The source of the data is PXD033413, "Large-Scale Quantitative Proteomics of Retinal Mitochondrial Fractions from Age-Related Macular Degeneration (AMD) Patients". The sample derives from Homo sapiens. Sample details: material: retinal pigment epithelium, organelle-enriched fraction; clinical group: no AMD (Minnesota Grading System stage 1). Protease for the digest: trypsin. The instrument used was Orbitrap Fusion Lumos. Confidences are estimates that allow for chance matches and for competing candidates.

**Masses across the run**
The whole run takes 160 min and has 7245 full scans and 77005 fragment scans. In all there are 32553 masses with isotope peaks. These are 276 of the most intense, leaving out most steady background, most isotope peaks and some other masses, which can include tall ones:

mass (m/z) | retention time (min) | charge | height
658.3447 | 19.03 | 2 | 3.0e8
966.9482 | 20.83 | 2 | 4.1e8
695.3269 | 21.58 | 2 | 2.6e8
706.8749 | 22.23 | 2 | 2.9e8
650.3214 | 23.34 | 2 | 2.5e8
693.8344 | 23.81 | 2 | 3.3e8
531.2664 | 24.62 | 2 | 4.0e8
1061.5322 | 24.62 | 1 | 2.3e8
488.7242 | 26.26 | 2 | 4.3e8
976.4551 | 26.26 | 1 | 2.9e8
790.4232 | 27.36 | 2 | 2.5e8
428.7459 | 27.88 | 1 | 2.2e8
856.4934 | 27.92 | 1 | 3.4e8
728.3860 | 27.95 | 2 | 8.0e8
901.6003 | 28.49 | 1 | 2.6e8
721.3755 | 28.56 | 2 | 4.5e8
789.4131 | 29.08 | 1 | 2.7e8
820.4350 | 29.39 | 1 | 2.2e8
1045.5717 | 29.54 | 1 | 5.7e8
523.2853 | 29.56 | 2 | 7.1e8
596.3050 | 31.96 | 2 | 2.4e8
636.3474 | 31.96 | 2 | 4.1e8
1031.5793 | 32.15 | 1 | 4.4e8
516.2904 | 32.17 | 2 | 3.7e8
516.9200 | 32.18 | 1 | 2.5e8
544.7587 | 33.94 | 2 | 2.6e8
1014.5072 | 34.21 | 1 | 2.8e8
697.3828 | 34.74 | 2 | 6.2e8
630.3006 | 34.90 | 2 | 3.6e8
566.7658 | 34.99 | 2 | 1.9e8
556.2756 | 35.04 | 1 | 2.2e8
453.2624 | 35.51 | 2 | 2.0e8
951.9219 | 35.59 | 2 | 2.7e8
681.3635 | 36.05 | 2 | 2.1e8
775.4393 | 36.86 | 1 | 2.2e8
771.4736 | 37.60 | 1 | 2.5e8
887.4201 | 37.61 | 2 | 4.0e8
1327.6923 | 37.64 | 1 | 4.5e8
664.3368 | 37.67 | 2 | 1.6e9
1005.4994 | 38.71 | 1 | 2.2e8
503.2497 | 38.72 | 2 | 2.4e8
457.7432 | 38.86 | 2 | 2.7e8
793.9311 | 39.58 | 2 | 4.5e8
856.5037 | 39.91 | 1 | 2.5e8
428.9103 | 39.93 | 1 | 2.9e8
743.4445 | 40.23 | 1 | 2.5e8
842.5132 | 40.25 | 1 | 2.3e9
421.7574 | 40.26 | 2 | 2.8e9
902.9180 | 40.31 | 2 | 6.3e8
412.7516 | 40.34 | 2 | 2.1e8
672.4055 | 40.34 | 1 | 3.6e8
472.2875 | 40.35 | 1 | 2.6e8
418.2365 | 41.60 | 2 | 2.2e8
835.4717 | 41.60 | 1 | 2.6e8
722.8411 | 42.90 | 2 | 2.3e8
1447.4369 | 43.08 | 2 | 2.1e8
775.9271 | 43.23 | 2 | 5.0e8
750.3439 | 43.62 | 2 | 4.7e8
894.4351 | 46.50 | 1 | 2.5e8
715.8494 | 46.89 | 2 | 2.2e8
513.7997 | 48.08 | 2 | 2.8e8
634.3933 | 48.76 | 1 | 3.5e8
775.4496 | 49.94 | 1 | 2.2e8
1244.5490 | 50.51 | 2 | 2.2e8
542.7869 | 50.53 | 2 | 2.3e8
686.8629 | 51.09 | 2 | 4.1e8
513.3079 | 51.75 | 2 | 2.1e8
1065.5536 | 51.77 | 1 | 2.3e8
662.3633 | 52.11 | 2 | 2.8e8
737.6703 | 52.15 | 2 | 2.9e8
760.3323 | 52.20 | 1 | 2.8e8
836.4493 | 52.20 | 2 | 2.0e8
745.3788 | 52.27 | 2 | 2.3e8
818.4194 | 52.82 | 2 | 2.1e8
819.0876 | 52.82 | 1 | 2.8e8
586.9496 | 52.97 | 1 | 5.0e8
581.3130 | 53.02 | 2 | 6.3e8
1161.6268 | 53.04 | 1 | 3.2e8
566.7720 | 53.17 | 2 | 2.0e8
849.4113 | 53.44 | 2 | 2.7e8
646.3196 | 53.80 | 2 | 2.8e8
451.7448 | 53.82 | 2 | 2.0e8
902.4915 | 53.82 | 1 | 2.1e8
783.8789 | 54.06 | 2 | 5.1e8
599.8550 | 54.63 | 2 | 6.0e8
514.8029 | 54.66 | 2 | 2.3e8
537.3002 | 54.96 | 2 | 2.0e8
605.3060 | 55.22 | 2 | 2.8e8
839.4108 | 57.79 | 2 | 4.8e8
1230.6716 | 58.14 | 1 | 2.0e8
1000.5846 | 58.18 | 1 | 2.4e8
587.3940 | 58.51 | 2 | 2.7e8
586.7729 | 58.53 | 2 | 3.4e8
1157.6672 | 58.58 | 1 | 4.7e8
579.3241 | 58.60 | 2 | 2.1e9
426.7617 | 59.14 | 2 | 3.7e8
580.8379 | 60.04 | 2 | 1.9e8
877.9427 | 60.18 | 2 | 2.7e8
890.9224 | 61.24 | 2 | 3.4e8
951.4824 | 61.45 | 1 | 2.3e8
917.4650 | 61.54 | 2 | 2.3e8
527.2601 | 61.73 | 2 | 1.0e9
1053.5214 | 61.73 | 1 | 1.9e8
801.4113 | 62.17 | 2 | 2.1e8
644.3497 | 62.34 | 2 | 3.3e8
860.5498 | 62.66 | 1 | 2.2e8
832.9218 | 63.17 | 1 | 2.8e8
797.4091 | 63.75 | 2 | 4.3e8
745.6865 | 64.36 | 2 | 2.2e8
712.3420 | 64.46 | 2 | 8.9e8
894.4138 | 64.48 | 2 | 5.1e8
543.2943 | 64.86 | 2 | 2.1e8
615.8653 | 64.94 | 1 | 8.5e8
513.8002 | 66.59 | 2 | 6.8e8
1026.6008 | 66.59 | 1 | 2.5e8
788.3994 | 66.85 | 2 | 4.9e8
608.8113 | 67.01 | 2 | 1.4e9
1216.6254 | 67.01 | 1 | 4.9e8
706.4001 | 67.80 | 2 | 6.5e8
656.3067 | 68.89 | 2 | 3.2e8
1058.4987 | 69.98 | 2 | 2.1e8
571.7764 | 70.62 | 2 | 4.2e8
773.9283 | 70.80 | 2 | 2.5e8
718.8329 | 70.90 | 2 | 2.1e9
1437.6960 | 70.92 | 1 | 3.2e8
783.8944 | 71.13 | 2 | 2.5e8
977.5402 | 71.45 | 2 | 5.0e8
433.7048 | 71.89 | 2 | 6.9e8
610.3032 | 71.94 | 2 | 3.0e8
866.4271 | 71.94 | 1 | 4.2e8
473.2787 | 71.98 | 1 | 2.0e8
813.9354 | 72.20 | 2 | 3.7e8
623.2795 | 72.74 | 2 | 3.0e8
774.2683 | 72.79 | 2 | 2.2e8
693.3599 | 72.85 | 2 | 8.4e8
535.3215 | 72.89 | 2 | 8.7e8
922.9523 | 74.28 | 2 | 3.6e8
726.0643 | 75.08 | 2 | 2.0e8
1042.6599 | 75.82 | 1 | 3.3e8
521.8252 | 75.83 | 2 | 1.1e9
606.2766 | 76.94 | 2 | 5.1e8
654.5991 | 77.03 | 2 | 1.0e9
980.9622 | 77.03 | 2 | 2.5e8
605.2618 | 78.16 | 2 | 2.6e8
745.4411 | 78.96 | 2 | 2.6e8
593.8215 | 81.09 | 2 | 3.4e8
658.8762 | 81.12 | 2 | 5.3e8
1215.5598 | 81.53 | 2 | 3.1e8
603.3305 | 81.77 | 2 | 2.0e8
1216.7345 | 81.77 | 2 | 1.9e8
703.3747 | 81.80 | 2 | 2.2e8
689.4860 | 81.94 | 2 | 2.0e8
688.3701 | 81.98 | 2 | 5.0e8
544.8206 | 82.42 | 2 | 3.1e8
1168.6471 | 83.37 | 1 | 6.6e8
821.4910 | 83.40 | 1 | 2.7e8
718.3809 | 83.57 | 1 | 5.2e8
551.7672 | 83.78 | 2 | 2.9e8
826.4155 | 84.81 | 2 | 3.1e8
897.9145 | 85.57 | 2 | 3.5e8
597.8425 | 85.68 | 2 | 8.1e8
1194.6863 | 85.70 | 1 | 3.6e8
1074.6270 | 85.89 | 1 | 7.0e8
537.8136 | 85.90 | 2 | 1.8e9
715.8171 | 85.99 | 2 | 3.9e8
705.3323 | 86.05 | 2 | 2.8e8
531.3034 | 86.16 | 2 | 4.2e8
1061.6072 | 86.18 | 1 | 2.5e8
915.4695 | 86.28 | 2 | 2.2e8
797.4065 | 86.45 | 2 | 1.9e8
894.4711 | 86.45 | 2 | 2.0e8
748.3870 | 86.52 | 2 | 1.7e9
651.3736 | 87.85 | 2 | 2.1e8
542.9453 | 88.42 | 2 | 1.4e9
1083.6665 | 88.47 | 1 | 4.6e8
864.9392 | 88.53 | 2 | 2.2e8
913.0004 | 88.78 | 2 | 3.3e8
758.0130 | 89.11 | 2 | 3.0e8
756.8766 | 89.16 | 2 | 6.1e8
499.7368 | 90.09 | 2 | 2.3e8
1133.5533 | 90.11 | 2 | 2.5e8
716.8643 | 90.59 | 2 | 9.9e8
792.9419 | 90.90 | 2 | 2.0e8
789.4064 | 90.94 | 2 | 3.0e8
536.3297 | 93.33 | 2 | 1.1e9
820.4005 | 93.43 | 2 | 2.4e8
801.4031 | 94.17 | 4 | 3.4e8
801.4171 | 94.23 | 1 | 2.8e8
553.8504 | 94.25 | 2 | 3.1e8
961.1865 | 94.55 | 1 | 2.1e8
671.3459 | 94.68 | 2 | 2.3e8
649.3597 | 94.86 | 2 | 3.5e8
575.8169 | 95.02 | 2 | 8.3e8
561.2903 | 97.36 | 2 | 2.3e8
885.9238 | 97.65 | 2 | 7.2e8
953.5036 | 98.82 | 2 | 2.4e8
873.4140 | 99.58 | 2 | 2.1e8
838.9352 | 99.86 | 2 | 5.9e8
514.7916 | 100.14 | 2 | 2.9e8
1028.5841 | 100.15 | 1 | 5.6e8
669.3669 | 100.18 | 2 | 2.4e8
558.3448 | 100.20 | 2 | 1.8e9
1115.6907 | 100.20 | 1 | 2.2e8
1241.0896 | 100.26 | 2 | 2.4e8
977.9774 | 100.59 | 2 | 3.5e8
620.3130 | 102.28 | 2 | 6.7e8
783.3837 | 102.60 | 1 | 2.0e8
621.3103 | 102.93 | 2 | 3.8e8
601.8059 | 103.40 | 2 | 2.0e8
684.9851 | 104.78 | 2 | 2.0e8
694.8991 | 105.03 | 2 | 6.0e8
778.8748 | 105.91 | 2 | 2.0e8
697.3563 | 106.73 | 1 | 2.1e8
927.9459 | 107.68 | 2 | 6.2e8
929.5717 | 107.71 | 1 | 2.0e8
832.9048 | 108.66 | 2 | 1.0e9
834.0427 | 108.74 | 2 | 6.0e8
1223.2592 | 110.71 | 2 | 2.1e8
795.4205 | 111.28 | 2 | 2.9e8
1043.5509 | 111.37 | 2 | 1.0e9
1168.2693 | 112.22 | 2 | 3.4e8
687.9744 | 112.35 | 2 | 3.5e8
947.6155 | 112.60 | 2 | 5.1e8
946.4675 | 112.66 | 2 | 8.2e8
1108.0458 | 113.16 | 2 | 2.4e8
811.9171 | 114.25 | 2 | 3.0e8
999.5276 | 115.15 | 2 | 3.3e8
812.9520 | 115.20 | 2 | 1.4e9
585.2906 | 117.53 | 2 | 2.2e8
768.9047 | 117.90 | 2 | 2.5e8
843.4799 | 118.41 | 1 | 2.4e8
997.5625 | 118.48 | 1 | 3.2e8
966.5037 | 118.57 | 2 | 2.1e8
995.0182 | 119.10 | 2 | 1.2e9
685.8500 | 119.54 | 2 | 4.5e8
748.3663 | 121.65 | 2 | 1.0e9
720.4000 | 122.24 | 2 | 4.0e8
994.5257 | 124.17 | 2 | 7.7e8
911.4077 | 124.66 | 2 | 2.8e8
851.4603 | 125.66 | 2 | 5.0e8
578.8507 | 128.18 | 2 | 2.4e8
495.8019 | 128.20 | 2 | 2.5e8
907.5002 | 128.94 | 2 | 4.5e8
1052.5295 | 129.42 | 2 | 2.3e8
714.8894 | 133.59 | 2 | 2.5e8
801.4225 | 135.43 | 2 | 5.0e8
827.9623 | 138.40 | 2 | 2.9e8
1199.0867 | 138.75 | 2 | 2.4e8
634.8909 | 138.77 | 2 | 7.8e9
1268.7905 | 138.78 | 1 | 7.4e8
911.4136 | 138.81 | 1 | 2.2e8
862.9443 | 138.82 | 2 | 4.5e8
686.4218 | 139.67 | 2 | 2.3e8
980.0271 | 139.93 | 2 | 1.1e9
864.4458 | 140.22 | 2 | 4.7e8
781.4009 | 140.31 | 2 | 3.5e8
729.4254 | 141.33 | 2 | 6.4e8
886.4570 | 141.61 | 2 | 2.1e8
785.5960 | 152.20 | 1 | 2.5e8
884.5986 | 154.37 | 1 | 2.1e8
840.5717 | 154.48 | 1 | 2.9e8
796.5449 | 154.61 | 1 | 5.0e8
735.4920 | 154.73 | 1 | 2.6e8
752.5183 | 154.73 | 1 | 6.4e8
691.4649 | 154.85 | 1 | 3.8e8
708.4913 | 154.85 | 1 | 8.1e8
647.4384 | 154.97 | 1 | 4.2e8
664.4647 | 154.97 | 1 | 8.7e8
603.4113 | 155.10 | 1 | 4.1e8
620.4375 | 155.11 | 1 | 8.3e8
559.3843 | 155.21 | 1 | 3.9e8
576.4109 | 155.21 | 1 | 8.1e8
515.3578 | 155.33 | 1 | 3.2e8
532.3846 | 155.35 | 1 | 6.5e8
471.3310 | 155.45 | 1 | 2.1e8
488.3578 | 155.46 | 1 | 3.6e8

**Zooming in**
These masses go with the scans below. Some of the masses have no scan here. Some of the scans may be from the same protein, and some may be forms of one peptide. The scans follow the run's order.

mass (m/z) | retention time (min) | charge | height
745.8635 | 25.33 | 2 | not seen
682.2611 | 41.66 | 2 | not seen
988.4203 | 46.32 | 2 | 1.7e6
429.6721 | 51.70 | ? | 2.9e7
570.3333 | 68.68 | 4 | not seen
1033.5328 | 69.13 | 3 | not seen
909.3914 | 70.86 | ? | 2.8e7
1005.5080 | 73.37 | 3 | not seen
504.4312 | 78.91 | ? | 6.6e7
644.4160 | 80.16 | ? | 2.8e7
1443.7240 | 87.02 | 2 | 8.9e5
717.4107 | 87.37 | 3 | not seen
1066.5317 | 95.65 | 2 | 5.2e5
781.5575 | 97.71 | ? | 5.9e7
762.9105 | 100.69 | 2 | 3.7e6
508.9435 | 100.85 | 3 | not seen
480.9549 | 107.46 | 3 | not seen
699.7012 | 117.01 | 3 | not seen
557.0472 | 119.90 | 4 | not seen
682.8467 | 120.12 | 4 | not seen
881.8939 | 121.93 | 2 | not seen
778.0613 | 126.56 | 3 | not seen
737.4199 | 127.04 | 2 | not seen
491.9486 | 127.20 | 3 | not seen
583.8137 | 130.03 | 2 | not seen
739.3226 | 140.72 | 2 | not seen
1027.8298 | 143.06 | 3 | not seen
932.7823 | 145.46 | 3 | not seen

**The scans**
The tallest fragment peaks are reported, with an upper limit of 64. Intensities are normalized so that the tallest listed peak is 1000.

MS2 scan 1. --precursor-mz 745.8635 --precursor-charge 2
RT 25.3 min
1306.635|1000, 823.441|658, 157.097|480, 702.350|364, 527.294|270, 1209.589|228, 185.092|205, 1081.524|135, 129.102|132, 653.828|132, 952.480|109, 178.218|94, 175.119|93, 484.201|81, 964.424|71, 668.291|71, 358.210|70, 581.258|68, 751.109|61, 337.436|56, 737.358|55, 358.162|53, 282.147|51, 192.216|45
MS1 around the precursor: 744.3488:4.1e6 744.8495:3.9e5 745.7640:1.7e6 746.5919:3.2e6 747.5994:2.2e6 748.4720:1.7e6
Proposed sequence: SPPGAEEPQAPPASR
Confidence in the match: 99%
From: Reticulophagy regulator 3 (RETREG3, Q86VR2)
Assigned peaks:
1306.635	y13
823.441	y8
157.097	a2
702.350	y14(2+)
527.294	y5
1209.589	y12
185.092	b2
1081.524	y10
653.828	y13(2+)
952.480	y9
175.119	y1
484.201	internal EEPQ
964.424	b10
668.291	b7
581.258	internal PPGAEE
737.358	prec-NH3(2+)
282.147	b3

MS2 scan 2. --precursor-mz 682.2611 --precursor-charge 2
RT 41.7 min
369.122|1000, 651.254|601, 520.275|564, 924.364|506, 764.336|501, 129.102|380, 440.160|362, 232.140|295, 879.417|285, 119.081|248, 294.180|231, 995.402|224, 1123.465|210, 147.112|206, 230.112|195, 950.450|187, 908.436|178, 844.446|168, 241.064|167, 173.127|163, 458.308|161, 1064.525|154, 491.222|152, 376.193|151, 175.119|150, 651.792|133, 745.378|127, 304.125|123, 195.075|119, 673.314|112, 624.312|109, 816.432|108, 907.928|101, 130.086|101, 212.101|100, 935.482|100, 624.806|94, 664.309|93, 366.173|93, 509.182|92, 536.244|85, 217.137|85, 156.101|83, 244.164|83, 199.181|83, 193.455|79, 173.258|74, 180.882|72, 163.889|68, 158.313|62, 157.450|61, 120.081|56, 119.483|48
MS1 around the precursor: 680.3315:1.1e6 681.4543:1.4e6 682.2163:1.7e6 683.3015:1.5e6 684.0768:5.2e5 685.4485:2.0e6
Proposed sequence: C[Pyro-carbamidomethyl]PQAC[Carbamidomethyl]IC[Carbamidomethyl]DNSR
Confidence in the match: 75%
Lower-ranked matches: anything else - 25%
From: Chondroadherin-like protein (CHADL, Q6NUI6), if the peptide is right
Assigned peaks:
369.122	b3
651.254	y5
924.364	y7
764.336	y6
440.160	b4
995.402	y8
1123.465	y9
241.064	b2
491.222	y4
376.193	y3
175.119	y1

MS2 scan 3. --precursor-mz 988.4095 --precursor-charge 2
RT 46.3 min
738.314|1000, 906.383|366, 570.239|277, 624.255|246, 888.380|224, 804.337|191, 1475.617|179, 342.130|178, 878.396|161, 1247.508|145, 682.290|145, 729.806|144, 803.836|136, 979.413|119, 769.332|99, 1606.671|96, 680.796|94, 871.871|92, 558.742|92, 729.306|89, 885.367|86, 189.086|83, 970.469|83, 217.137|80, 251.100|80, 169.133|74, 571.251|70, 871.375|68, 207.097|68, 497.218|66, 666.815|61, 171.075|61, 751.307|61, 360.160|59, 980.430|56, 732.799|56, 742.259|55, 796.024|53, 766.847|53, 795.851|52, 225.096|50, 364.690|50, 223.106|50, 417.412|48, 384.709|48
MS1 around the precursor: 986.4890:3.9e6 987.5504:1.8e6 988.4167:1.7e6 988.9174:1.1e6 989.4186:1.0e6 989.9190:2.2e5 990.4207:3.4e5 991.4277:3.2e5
Proposed sequence: LMDHGQSHPEDIDMYST
Confidence in the match: 99%
From: MICOS complex subunit MIC27 (APOOL, Q6UXV4)
Assigned peaks:
738.314	b13(2+)
906.383	b8
570.239	internal PEDID
624.255	b11(2+)
888.380	b8-H2O
804.337	b14(2+) iso1
1475.617	b13
342.130	internal PED
878.396	a8
1247.508	b11
682.290	b6
729.806	b13-NH3(2+)
803.836	b14(2+)
979.413	prec-H2O(2+)
769.332	b7
1606.671	b14
680.796	b12(2+)
729.306	y6
885.367	b15(2+)
189.086	y2-H2O
217.137	a2
251.100	internal YS
207.097	y2
497.218	b4
751.307	b7-H2O
360.160	b3
225.096	internal SH
223.106	internal YS-CO

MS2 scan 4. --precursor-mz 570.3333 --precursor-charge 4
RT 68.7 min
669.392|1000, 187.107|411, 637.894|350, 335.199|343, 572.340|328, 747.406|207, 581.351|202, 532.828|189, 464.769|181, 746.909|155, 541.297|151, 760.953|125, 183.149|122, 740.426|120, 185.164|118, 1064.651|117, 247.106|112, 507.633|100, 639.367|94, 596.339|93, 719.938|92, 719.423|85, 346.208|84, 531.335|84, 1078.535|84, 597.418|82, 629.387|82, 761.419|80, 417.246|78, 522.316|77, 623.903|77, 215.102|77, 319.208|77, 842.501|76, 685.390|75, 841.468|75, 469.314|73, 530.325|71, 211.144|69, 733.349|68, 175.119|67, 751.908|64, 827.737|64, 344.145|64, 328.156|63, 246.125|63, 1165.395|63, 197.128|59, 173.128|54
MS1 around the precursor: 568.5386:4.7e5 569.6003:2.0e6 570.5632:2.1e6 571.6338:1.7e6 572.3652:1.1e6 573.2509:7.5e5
Proposed sequence: KQLVKPEQLPIYTAPPLQSK
Confidence in the match: 90%
From: MICOS complex subunit MIC27 (APOOL, Q6UXV4)
Assigned peaks:
669.392	y6
637.894	b11(2+)
335.199	y6(2+)
572.340	y5
581.351	b10(2+)
532.828	b9(2+)
760.953	b13-H2O(2+)
183.149	internal LP-CO
740.426	y7
1064.651	b9
719.423	b12(2+)
597.418	b5
629.387	b11-NH3(2+)
841.468	y8
469.314	b4
211.144	internal LP

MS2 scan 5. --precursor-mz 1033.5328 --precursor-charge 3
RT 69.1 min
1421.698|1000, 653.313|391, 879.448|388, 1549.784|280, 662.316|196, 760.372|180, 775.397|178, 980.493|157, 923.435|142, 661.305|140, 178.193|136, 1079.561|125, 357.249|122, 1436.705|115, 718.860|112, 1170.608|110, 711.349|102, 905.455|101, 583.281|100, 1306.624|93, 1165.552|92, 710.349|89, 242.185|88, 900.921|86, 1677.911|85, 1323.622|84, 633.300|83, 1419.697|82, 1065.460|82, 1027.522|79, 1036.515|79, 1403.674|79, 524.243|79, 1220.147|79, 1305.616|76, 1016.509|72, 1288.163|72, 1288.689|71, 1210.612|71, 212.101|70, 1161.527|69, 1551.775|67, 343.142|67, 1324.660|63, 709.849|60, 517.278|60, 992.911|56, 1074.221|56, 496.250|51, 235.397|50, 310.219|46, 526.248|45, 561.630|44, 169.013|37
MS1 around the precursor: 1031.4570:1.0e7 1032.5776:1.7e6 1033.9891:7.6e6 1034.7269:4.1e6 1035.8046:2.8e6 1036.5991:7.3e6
Proposed sequence: ALSDHHVYLEGTLLKPNMVTPGHAC[Carbamidomethyl]PIK
Confidence in the match: 99%
From: Fructose-bisphosphate aldolase C (ALDOC, P09972)
Assigned peaks:
1421.698	y13
653.313	b12-H2O(2+)
879.448	y8
1549.784	b14
662.316	b12(2+)
760.372	b7
775.397	b14(2+)
980.493	y9
923.435	b8
661.305	b6
1079.561	y10
357.249	y3
1436.705	b13
718.860	b13(2+)
711.349	y13(2+)
583.281	b10(2+)
1306.624	y12-H2O
1165.552	b10
710.349	b13-H2O(2+) iso1
242.185	y2-H2O
1677.911	b15
1323.622	b12
1027.522	prec-H2O(3+)
1036.515	b9
1403.674	y13-H2O
524.243	b5
1305.616	b12-H2O
1288.163	y23(2+)
1210.612	y11
212.101	internal PN
343.142	internal PNM
1324.660	y12
709.849	b13-H2O(2+)
517.278	y4
496.250	a5

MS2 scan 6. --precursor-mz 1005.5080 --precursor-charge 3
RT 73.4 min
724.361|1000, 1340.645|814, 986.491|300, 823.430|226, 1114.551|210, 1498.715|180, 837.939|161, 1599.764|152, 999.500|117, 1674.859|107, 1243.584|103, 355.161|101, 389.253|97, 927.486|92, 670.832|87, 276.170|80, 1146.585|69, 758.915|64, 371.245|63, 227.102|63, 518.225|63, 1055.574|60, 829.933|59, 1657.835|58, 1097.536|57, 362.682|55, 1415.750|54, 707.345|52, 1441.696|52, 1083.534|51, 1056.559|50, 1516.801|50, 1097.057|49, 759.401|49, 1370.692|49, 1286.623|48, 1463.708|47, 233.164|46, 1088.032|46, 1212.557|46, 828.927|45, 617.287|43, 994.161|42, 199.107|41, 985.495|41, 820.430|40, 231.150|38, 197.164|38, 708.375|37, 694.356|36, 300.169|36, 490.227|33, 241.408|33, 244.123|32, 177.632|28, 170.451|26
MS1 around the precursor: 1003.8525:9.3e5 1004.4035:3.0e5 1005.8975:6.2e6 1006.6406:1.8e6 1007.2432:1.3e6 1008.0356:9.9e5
Proposed sequence: KFIWTNHKFNVTGTPEQYVPYSTTR
Confidence in the match: 99%
From: NADH dehydrogenase [ubiquinone] 1 alpha subcomplex subunit 12 (NDUFA12, Q9UI09)
Assigned peaks:
724.361	y6
1340.645	y11
986.491	y8
823.430	y7
1114.551	y9
1498.715	y13
837.939	b14(2+)
1599.764	y14
999.500	prec-H2O(3+)
1674.859	b14
1243.584	y10
355.161	internal PEQ
389.253	b3
927.486	b7
670.832	y11(2+)
276.170	b2
371.245	b3-H2O
227.102	internal PE
518.225	internal PEQY
1055.574	b8
1657.835	b14-NH3
1097.536	y9-NH3
362.682	y6(2+)
1415.750	b11
1441.696	y12
1516.801	b12
1088.032	b18-NH3(2+)
828.927	b14-H2O(2+)
617.287	internal PEQYV
199.107	internal TP
708.375	b11(2+)
300.169	internal IW

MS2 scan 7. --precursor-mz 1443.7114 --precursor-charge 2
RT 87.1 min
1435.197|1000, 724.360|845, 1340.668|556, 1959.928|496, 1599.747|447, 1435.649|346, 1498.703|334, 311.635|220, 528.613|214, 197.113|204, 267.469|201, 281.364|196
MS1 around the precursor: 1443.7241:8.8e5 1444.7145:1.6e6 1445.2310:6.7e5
Against scan 6, the neutral mass is about 128.09 Da lighter. The peaks in common include that scan's y6, y13 and y14.
Proposed sequence: FIWTNHKFNVTGTPEQYVPYSTTR
Confidence in the match: 60%
Lower-ranked matches: anything else - 40%
From: NADH dehydrogenase [ubiquinone] 1 alpha subcomplex subunit 12 (NDUFA12, Q9UI09), if the peptide is right
Assigned peaks:
1435.197	prec-NH3(2+)
724.360	y6
1959.928	y17
1599.747	y14
1498.703	y13

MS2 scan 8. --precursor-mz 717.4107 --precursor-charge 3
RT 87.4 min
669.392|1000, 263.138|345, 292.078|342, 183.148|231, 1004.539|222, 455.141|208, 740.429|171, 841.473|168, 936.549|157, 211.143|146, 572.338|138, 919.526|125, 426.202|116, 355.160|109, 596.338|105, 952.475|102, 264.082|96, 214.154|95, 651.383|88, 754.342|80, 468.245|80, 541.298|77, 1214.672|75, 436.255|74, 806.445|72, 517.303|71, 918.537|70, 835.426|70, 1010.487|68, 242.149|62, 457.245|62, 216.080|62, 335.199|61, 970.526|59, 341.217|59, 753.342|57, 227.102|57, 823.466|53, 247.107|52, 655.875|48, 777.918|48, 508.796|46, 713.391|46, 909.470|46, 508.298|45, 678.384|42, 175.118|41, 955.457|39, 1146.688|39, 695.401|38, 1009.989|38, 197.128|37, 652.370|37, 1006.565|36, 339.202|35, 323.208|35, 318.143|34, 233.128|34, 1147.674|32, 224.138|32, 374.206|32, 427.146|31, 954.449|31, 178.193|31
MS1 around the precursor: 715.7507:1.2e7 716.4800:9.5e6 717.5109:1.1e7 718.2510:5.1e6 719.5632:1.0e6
Compared with scan 4, the neutral mass is about 128.09 Da lighter. Recurring here: that scan's y5, y6, y6(2+), y7 and y8. Moved by the same mass, divided by the ion's charge: that scan's b4 to 341.217 (b3 here), b9 to 936.549 (b8 here), b10(2+) to 517.303 (b9(2+) here).
Proposed sequence: QLVKPEQLPIYTAPPLQSK
Confidence in the match: 99%
From: MICOS complex subunit MIC27 (APOOL, Q6UXV4)
Assigned peaks:
669.392	y6
183.148	internal LP-CO
1004.539	y9
740.429	y7
841.473	y8
936.549	b8
211.143	internal LP
572.338	y5
919.526	b8-NH3
355.160	internal PEQ
214.154	a2
651.383	y6-H2O
468.245	internal PEQL
1214.672	y11
436.255	internal PPLQ
806.445	b7-NH3
517.303	b9(2+)
918.537	b8-H2O
242.149	b2
335.199	y6(2+)
341.217	b3
227.102	internal PE
823.466	b7
655.875	y12-NH3(2+)
508.796	b9-H2O(2+) iso1
508.298	b9-H2O(2+)
678.384	b6-NH3
1146.688	b10
695.401	b6
652.370	y6-NH3
339.202	b6-H2O(2+)
323.208	b3-H2O
224.138	b2-H2O
374.206	internal PIY

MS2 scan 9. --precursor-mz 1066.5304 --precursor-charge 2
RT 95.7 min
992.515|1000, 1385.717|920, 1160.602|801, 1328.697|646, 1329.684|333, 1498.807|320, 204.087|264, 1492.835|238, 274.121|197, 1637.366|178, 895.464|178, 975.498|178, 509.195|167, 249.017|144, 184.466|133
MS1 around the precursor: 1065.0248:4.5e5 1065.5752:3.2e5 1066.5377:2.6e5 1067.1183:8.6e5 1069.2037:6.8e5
Proposed sequence: WSSLC[Carbamidomethyl]LGPAPAPPGPVSPEGR
Confidence in the match: 90%
From: ADP-dependent glucokinase (ADPGK, Q9BRR6)
Assigned peaks:
992.515	y10
1385.717	y15
1160.602	y12
1328.697	y14
1498.807	y16
274.121	b2
895.464	y9
975.498	y10-NH3

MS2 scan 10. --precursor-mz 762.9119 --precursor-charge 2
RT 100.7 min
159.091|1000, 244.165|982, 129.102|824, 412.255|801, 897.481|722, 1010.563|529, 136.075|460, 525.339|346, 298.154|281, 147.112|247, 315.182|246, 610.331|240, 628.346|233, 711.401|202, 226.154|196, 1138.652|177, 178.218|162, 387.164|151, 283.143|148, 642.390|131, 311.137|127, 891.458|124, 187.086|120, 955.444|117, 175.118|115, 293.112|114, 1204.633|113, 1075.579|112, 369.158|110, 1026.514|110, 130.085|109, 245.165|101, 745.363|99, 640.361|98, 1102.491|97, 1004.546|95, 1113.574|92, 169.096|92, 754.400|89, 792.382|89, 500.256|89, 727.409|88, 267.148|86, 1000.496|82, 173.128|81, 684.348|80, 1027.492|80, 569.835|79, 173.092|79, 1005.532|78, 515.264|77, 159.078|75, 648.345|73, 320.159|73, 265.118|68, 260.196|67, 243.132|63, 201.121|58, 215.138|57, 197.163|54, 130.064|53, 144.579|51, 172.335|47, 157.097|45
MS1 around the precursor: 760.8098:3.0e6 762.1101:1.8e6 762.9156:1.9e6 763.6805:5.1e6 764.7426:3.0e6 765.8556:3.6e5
Proposed sequence: EAWKIWADIPAPK
Confidence in the match: 99%
From: Alpha-aminoadipic semialdehyde dehydrogenase (ALDH7A1, P49419)
Assigned peaks:
159.091	imm. W
244.165	y2
129.102	y1-H2O
412.255	y4
897.481	y8
1010.563	y9
525.339	y5
147.112	y1
315.182	internal WK
610.331	b5-H2O
628.346	b5
711.401	y7
226.154	y2-H2O
1138.652	y10
387.164	b3
369.158	b3-H2O
130.085	y1-NH3
640.361	y6
1113.574	b9
169.096	internal PA
754.400	prec-NH3(2+)
1000.496	b8
569.835	y10(2+)
173.092	a2
515.264	b4

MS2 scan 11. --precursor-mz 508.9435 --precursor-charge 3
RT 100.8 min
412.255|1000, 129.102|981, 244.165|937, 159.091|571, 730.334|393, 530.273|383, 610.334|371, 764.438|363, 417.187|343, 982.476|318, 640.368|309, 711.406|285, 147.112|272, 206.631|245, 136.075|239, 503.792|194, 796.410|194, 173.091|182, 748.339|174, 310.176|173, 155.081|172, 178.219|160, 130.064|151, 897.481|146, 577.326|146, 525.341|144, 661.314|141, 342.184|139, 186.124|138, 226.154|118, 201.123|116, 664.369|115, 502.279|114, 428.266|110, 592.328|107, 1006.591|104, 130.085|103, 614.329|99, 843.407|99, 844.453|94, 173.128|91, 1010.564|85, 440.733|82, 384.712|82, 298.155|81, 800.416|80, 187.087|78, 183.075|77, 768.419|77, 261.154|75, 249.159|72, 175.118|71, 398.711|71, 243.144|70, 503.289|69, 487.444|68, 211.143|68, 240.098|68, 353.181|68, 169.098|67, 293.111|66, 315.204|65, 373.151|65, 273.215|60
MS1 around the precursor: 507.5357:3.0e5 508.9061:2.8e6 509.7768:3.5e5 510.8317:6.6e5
Same neutral mass as scan 10, at another charge and at about the same time. The peaks in common include that scan's y1, y2, y4, y5, y6, y7, y8 and y9.
Proposed sequence: EAWKIWADIPAPK
Confidence in the match: 99%
From: Alpha-aminoadipic semialdehyde dehydrogenase (ALDH7A1, P49419)
Assigned peaks:
412.255	y4
129.102	y1-H2O
244.165	y2
159.091	imm. W
610.334	b5-H2O
982.476	b8-H2O
640.368	y6
711.406	y7
147.112	y1
206.631	y4(2+)
796.410	b6-H2O
173.091	a2
897.481	y8
525.341	y5
226.154	y2-H2O
428.266	internal WKI
130.085	y1-NH3
1010.564	y9
440.733	y8-NH3(2+)
183.075	b2-H2O
398.711	b6-H2O(2+)
211.143	internal IP
169.098	internal PA
315.204	y3
373.151	internal WAD

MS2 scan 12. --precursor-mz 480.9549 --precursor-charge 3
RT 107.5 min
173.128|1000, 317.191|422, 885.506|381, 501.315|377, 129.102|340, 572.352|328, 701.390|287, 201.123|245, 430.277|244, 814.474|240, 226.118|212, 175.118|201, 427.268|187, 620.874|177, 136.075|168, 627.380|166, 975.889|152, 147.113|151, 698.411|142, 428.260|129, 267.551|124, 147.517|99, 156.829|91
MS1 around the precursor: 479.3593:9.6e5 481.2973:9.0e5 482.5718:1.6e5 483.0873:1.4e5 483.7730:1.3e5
Proposed sequence: SLLNKAIEAALAAR
Confidence in the match: 99%
From: Delta-1-pyrroline-5-carboxylate dehydrogenase, mitochondrial (ALDH4A1, P30038)
Assigned peaks:
173.128	a2
317.191	y3
885.506	y9
501.315	y5
572.352	y6
701.390	y7
201.123	b2
430.277	y4
814.474	y8
175.118	y1
427.268	internal LNKA
620.874	y12(2+)
627.380	b6

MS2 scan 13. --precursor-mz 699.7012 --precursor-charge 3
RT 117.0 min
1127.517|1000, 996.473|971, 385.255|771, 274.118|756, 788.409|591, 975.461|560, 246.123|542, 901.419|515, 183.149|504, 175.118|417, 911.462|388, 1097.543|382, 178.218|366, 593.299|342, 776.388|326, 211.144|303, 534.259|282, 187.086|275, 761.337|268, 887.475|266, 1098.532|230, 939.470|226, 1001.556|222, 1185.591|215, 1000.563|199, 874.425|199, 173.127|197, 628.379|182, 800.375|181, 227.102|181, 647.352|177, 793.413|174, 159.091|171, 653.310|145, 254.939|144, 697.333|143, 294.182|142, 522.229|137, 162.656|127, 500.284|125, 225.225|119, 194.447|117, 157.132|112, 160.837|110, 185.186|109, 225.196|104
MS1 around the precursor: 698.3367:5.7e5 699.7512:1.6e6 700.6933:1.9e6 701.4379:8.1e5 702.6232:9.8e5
Proposed sequence: [Glu->pyro-Glu]-EGISFHFTPVLVC[Carbamidomethyl]KDPIR
Confidence in the match: 60%
Lower-ranked matches: anything else - 40%
From: ADP-dependent glucokinase (ADPGK, Q9BRR6), if the peptide is right
Assigned peaks:
385.255	y3
788.409	y6
901.419	b8
175.118	y1
1097.543	b10
887.475	y7
1000.563	y8
628.379	y5
800.375	b7
653.310	b6
500.284	y4

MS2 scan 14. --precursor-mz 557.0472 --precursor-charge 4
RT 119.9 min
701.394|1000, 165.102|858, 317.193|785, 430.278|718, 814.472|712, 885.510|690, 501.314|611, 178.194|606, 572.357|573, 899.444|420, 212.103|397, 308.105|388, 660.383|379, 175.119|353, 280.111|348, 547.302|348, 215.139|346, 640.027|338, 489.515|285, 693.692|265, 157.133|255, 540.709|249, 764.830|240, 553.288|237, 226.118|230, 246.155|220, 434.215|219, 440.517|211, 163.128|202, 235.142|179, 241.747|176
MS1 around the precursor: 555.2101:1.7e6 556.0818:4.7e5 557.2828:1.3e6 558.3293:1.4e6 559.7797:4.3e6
Against scan 12, the neutral mass is about 784.32 Da heavier. Shared peaks include that scan's y1, y3, y4, y5, y6, y7, y8 and y9.
Proposed sequence: FC[Carbamidomethyl]YADKSLLNKAIEAALAAR
Confidence in the match: 99%
From: Delta-1-pyrroline-5-carboxylate dehydrogenase, mitochondrial (ALDH4A1, P30038)
Assigned peaks:
701.394	y7
317.193	y3
430.278	y4
814.472	y8
885.510	y9
501.314	y5
572.357	y6
308.105	b2
175.119	y1
280.111	a2
640.027	y18(3+)
246.155	y2

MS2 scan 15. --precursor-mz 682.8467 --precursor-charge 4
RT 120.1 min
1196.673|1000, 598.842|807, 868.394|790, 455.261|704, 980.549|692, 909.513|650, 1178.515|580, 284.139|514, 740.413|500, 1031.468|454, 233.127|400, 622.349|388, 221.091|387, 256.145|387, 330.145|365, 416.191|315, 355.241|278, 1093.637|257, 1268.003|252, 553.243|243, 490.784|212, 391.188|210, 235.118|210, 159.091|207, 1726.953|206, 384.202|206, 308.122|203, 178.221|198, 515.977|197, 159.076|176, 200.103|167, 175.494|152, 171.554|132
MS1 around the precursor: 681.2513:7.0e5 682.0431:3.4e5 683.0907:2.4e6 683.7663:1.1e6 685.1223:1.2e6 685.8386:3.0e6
Proposed sequence: PIRTVGLGDAISAEGLFYSEVHPHY
Confidence in the match: 90%
From: ADP-dependent glucokinase (ADPGK, Q9BRR6)
Assigned peaks:
868.394	y7
455.261	b9(2+)
980.549	b10
909.513	b9
1178.515	y9
1031.468	y8
416.191	y3
1093.637	b11
553.243	y4
490.784	b10(2+)
391.188	y6(2+)
235.118	internal HP
159.076	internal SA

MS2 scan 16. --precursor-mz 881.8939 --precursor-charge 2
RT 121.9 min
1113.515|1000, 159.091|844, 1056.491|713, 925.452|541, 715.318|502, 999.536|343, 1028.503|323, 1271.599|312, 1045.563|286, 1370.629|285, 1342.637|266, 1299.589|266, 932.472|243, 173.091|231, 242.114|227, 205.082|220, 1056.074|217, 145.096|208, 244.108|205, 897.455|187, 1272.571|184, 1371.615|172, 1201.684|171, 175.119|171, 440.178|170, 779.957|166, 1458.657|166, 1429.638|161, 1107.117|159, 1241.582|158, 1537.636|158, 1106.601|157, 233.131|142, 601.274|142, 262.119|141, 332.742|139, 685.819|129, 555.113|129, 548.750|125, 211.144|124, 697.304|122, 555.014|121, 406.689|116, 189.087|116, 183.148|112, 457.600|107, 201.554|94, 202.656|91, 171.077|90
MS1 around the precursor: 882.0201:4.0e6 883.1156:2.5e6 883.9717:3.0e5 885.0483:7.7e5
Proposed sequence: ERWENPLMGWASTAD
Confidence in the match: 99%
From: NADH dehydrogenase [ubiquinone] iron-sulfur protein 4, mitochondrial (NDUFS4, O43181)
Assigned peaks:
1113.515	b9
159.091	imm. W
1056.491	b8
925.452	b7
715.318	b5
1028.503	a8
1271.599	a10
1370.629	b11
1342.637	a11
1299.589	b10
173.091	internal TA
205.082	y2
145.096	internal TA-CO
244.108	internal GW
897.455	a7
601.274	b4
685.819	b11(2+)
548.750	b9-NH3(2+)
211.144	internal PL
697.304	b5-H2O
189.087	internal ST
183.148	internal PL-CO
171.077	internal ST-H2O

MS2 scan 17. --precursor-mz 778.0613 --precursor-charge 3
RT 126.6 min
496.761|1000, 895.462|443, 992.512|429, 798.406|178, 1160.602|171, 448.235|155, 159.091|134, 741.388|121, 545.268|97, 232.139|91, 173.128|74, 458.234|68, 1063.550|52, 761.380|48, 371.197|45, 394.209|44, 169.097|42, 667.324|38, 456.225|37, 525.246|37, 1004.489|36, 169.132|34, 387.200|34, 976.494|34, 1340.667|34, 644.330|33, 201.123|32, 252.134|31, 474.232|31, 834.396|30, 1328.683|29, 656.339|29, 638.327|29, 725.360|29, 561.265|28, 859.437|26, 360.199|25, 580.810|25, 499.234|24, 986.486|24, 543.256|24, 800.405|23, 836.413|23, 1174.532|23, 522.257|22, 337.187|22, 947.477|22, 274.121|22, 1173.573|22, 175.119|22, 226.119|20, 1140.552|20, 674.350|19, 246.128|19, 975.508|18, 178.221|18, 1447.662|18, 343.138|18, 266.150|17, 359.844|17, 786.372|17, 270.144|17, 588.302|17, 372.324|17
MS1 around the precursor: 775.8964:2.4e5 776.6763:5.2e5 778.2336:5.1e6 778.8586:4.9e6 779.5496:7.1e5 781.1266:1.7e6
Compared with scan 9, the neutral mass is about 200.12 Da heavier. The peaks in common include scan 9's y9, y10, y12 and y14. Shifted by that mass: that scan's b2 to 474.232 (b4 here).
Proposed sequence: SLWSSLC[Carbamidomethyl]LGPAPAPPGPVSPEGR
Confidence in the match: 99%
From: ADP-dependent glucokinase (ADPGK, Q9BRR6)
Assigned peaks:
496.761	y10(2+)
895.462	y9
992.512	y10
798.406	y8
1160.602	y12
448.235	y9(2+)
159.091	imm. W
741.388	y7
545.268	y5
232.139	y2
173.128	a2
458.234	y4
1063.550	y11
371.197	y7(2+)
169.097	internal PA
456.225	b4-H2O
1004.489	b9
387.200	b3
976.494	a9
1340.667	b13
644.330	y6
201.123	b2
252.134	internal PPG
474.232	b4
1328.683	y14
656.339	b6-H2O
561.265	b5
580.810	y12(2+)
986.486	b9-H2O
543.256	b5-H2O
337.187	internal PAPA
274.121	internal LC[Carbamidomethyl]
175.119	y1
226.119	internal GPA
674.350	b6
246.128	internal LC[Carbamidomethyl]-CO
266.150	internal PAP

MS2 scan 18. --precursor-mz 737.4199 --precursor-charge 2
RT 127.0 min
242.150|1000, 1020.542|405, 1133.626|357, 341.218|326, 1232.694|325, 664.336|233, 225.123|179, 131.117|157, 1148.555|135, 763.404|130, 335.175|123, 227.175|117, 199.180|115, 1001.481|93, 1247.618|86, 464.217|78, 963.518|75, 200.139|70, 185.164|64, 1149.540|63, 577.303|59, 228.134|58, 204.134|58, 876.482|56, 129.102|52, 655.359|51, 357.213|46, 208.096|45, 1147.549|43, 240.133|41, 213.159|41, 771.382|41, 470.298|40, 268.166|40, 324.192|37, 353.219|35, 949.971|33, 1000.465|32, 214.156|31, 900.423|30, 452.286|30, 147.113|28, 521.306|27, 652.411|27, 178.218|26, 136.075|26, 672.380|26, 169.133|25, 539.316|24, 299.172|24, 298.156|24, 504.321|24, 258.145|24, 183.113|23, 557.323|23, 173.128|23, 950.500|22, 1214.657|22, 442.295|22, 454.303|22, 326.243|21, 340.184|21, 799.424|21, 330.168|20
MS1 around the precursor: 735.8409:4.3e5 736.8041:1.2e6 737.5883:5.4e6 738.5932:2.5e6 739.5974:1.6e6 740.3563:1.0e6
Proposed sequence: IQVLGSLVSLEMGK
Confidence in the match: 99%
From: Alpha-aminoadipic semialdehyde dehydrogenase (ALDH7A1, P49419)
Assigned peaks:
242.150	b2
1020.542	y10
1133.626	y11
341.218	b3
1232.694	y12
664.336	y6
225.123	b2-NH3
763.404	y7
335.175	y3
464.217	y4
963.518	y9
200.139	internal QV-CO
185.164	internal VL-CO
577.303	y5
228.134	internal QV
204.134	y2
876.482	y8
129.102	y1-H2O
357.213	internal VLGS
240.133	internal LGS-H2O
213.159	internal VL
324.192	b3-NH3
214.156	a2
147.113	y1
258.145	internal LGS
454.303	b4
330.168	internal SLE

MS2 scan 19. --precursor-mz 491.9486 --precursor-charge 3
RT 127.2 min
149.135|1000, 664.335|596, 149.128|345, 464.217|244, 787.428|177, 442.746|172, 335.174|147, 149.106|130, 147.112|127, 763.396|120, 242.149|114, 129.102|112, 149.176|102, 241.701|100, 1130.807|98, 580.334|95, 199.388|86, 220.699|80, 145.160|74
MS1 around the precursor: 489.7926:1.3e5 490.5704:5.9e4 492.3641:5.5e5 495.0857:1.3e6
The same neutral mass as scan 18, at another charge and at about the same time. The peaks in common include that scan's b2, y1, y3, y4, y6 and y7.
Proposed sequence: IQVLGSLVSLEMGK
Confidence in the match: 90%
From: Alpha-aminoadipic semialdehyde dehydrogenase (ALDH7A1, P49419)
Assigned peaks:
664.335	y6
464.217	y4
335.174	y3
147.112	y1
763.396	y7
242.149	b2
129.102	y1-H2O

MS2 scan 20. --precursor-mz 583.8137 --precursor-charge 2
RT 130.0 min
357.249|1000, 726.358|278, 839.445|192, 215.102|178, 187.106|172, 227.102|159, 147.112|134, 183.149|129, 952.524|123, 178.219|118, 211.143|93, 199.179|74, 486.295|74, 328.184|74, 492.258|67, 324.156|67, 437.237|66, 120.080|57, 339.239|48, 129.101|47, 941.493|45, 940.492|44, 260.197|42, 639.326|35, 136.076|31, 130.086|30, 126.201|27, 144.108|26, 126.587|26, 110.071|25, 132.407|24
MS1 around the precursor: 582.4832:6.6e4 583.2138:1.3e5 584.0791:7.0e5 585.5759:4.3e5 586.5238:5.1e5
Proposed sequence: DVLLSFVMSR
Confidence in the match: 99%
From: Protein FAM234B (FAM234B, A2RU67)
Assigned peaks:
726.358	y6
839.445	y7
215.102	b2
187.106	a2
952.524	y8
328.184	b3
492.258	y4
120.080	imm. F
639.326	y5

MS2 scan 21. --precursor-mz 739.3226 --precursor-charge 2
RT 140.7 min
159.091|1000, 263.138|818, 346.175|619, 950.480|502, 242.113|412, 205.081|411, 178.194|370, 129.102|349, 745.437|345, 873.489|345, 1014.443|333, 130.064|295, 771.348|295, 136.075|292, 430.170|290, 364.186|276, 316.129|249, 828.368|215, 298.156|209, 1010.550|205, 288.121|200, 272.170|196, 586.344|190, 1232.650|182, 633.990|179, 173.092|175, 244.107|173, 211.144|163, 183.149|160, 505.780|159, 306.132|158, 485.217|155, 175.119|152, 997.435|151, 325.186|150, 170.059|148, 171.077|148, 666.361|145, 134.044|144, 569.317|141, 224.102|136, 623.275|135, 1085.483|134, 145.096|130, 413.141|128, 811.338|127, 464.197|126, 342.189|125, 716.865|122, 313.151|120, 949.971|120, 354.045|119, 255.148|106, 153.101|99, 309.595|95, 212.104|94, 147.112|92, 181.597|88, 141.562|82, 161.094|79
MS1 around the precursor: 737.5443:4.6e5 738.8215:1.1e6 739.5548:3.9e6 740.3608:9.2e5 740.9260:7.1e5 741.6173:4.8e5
Relative to scan 16, this peptide measures about 285.14 Da lighter. Recurring here: that scan's y2. Moved by the same mass: that scan's b4 to 316.129 (b2 here), b5 to 430.170 (b3 here), b8 to 771.348 (b6 here), b9 to 828.368 (b7 here), b10 to 1014.443 (b8 here).
Proposed sequence: WENPLMGWASTAD
Confidence in the match: 99%
From: NADH dehydrogenase [ubiquinone] iron-sulfur protein 4, mitochondrial (NDUFS4, O43181)
Assigned peaks:
159.091	imm. W
205.081	y2
1014.443	b8
771.348	b6
430.170	b3
316.129	b2
828.368	b7
288.121	y3-H2O
306.132	y3
325.186	internal NPL
134.044	y1
623.275	b5-NH3
1085.483	b9
413.141	b3-NH3
811.338	b7-NH3
464.197	y5

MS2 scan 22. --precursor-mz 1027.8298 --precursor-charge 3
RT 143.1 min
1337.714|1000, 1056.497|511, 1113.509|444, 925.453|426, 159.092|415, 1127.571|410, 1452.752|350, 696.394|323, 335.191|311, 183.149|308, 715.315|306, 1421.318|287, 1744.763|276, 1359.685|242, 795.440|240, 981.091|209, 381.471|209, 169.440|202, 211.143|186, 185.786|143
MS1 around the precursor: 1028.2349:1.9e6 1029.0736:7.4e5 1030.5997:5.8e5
Relative to scan 16, the neutral mass is about 1318.69 Da heavier. Recurring here: scan 16's b5, b7, b8 and b9.
Proposed sequence: ERWENPLMGWASTADPLSNMVLTFSTK
Confidence in the match: 90%
From: NADH dehydrogenase [ubiquinone] iron-sulfur protein 4, mitochondrial (NDUFS4, O43181)
Assigned peaks:
1337.714	y12
1056.497	b8
1113.509	b9
925.453	b7
159.092	y3-H2O(2+)
1127.571	y10
1452.752	y13
696.394	y6
335.191	y3
183.149	internal PL-CO
715.315	b5
1744.763	b15
211.143	internal PL

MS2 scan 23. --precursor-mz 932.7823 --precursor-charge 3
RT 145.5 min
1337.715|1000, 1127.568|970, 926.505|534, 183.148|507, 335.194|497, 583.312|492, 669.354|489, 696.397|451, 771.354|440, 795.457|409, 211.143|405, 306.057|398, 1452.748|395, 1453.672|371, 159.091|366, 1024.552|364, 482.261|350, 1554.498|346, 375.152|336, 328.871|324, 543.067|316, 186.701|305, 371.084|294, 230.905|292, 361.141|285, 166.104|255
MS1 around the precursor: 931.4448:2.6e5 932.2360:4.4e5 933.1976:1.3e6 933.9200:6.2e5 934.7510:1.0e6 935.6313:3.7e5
Against scan 22, the neutral mass is about 285.14 Da lighter. Shared peaks include scan 22's y3, y6, y10, y12 and y13. Moved by the same mass: scan 22's b8 to 771.354 (b6 here).
Proposed sequence: WENPLMGWASTADPLSNMVLTFSTK
Confidence in the match: 90%
From: NADH dehydrogenase [ubiquinone] iron-sulfur protein 4, mitochondrial (NDUFS4, O43181)
Assigned peaks:
1337.715	y12
1127.568	y10
926.505	y8
335.194	y3
583.312	y5
669.354	y12(2+)
696.397	y6
771.354	b6
795.457	y7
1452.748	y13
159.091	imm. W
482.261	y4
375.152	internal MGW

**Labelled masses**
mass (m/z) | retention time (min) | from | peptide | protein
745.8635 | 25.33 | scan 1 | SPPGAEEPQAPPASR | RETREG3
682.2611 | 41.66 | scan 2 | C[Pyro-carbamidomethyl]PQAC[Carbamidomethyl]IC[Carbamidomethyl]DNSR (uncertain) | CHADL, if the peptide is right
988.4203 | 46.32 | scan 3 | LMDHGQSHPEDIDMYST | APOOL
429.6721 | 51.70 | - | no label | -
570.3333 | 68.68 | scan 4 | KQLVKPEQLPIYTAPPLQSK | APOOL
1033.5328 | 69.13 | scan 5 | ALSDHHVYLEGTLLKPNMVTPGHAC[Carbamidomethyl]PIK | ALDOC
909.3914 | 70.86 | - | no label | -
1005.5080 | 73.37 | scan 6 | KFIWTNHKFNVTGTPEQYVPYSTTR | NDUFA12
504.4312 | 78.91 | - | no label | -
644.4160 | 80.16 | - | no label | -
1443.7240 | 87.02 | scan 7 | FIWTNHKFNVTGTPEQYVPYSTTR (uncertain) | NDUFA12, if the peptide is right
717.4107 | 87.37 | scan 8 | QLVKPEQLPIYTAPPLQSK | APOOL
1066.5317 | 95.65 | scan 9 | WSSLC[Carbamidomethyl]LGPAPAPPGPVSPEGR | ADPGK
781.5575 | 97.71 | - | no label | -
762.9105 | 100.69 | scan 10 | EAWKIWADIPAPK | ALDH7A1
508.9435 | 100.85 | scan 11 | EAWKIWADIPAPK | ALDH7A1
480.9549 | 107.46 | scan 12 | SLLNKAIEAALAAR | ALDH4A1
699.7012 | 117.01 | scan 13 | [Glu->pyro-Glu]-EGISFHFTPVLVC[Carbamidomethyl]KDPIR (uncertain) | ADPGK, if the peptide is right
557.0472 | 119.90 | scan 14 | FC[Carbamidomethyl]YADKSLLNKAIEAALAAR | ALDH4A1
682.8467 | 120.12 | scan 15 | PIRTVGLGDAISAEGLFYSEVHPHY | ADPGK
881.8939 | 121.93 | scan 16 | ERWENPLMGWASTAD | NDUFS4
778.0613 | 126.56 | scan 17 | SLWSSLC[Carbamidomethyl]LGPAPAPPGPVSPEGR | ADPGK
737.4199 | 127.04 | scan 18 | IQVLGSLVSLEMGK | ALDH7A1
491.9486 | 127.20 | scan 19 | IQVLGSLVSLEMGK | ALDH7A1
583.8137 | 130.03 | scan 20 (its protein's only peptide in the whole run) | DVLLSFVMSR | FAM234B (rests on one peptide)
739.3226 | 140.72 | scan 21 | WENPLMGWASTAD | NDUFS4
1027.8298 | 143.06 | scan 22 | ERWENPLMGWASTADPLSNMVLTFSTK | NDUFS4
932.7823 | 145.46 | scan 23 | WENPLMGWASTADPLSNMVLTFSTK | NDUFS4

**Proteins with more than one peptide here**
- Scans 3, 4 and 8: 3 peptides of MICOS complex subunit MIC27 (APOOL, Q6UXV4). These scans cover residues 33-52 and 250-266 of its 268 residues.
- Scans 9, 15 and 17: 3 peptides of ADP-dependent glucokinase (ADPGK, Q9BRR6). These scans cover residues 34-56 and 473-497 of its 497 residues. Scan 13 may belong here too.
- Scans 10, 11, 18 and 19: 2 peptides of Alpha-aminoadipic semialdehyde dehydrogenase (ALDH7A1, P49419). These scans cover residues 97-109 and 125-138 of its 539 residues.
- Scans 12 and 14: 2 peptides of Delta-1-pyrroline-5-carboxylate dehydrogenase, mitochondrial (ALDH4A1, P30038). These scans cover residues 94-113 of its 563 residues.
- Scans 16, 21, 22 and 23: 4 peptides of NADH dehydrogenase [ubiquinone] iron-sulfur protein 4, mitochondrial (NDUFS4, O43181). These scans cover residues 105-131 of its 175 residues.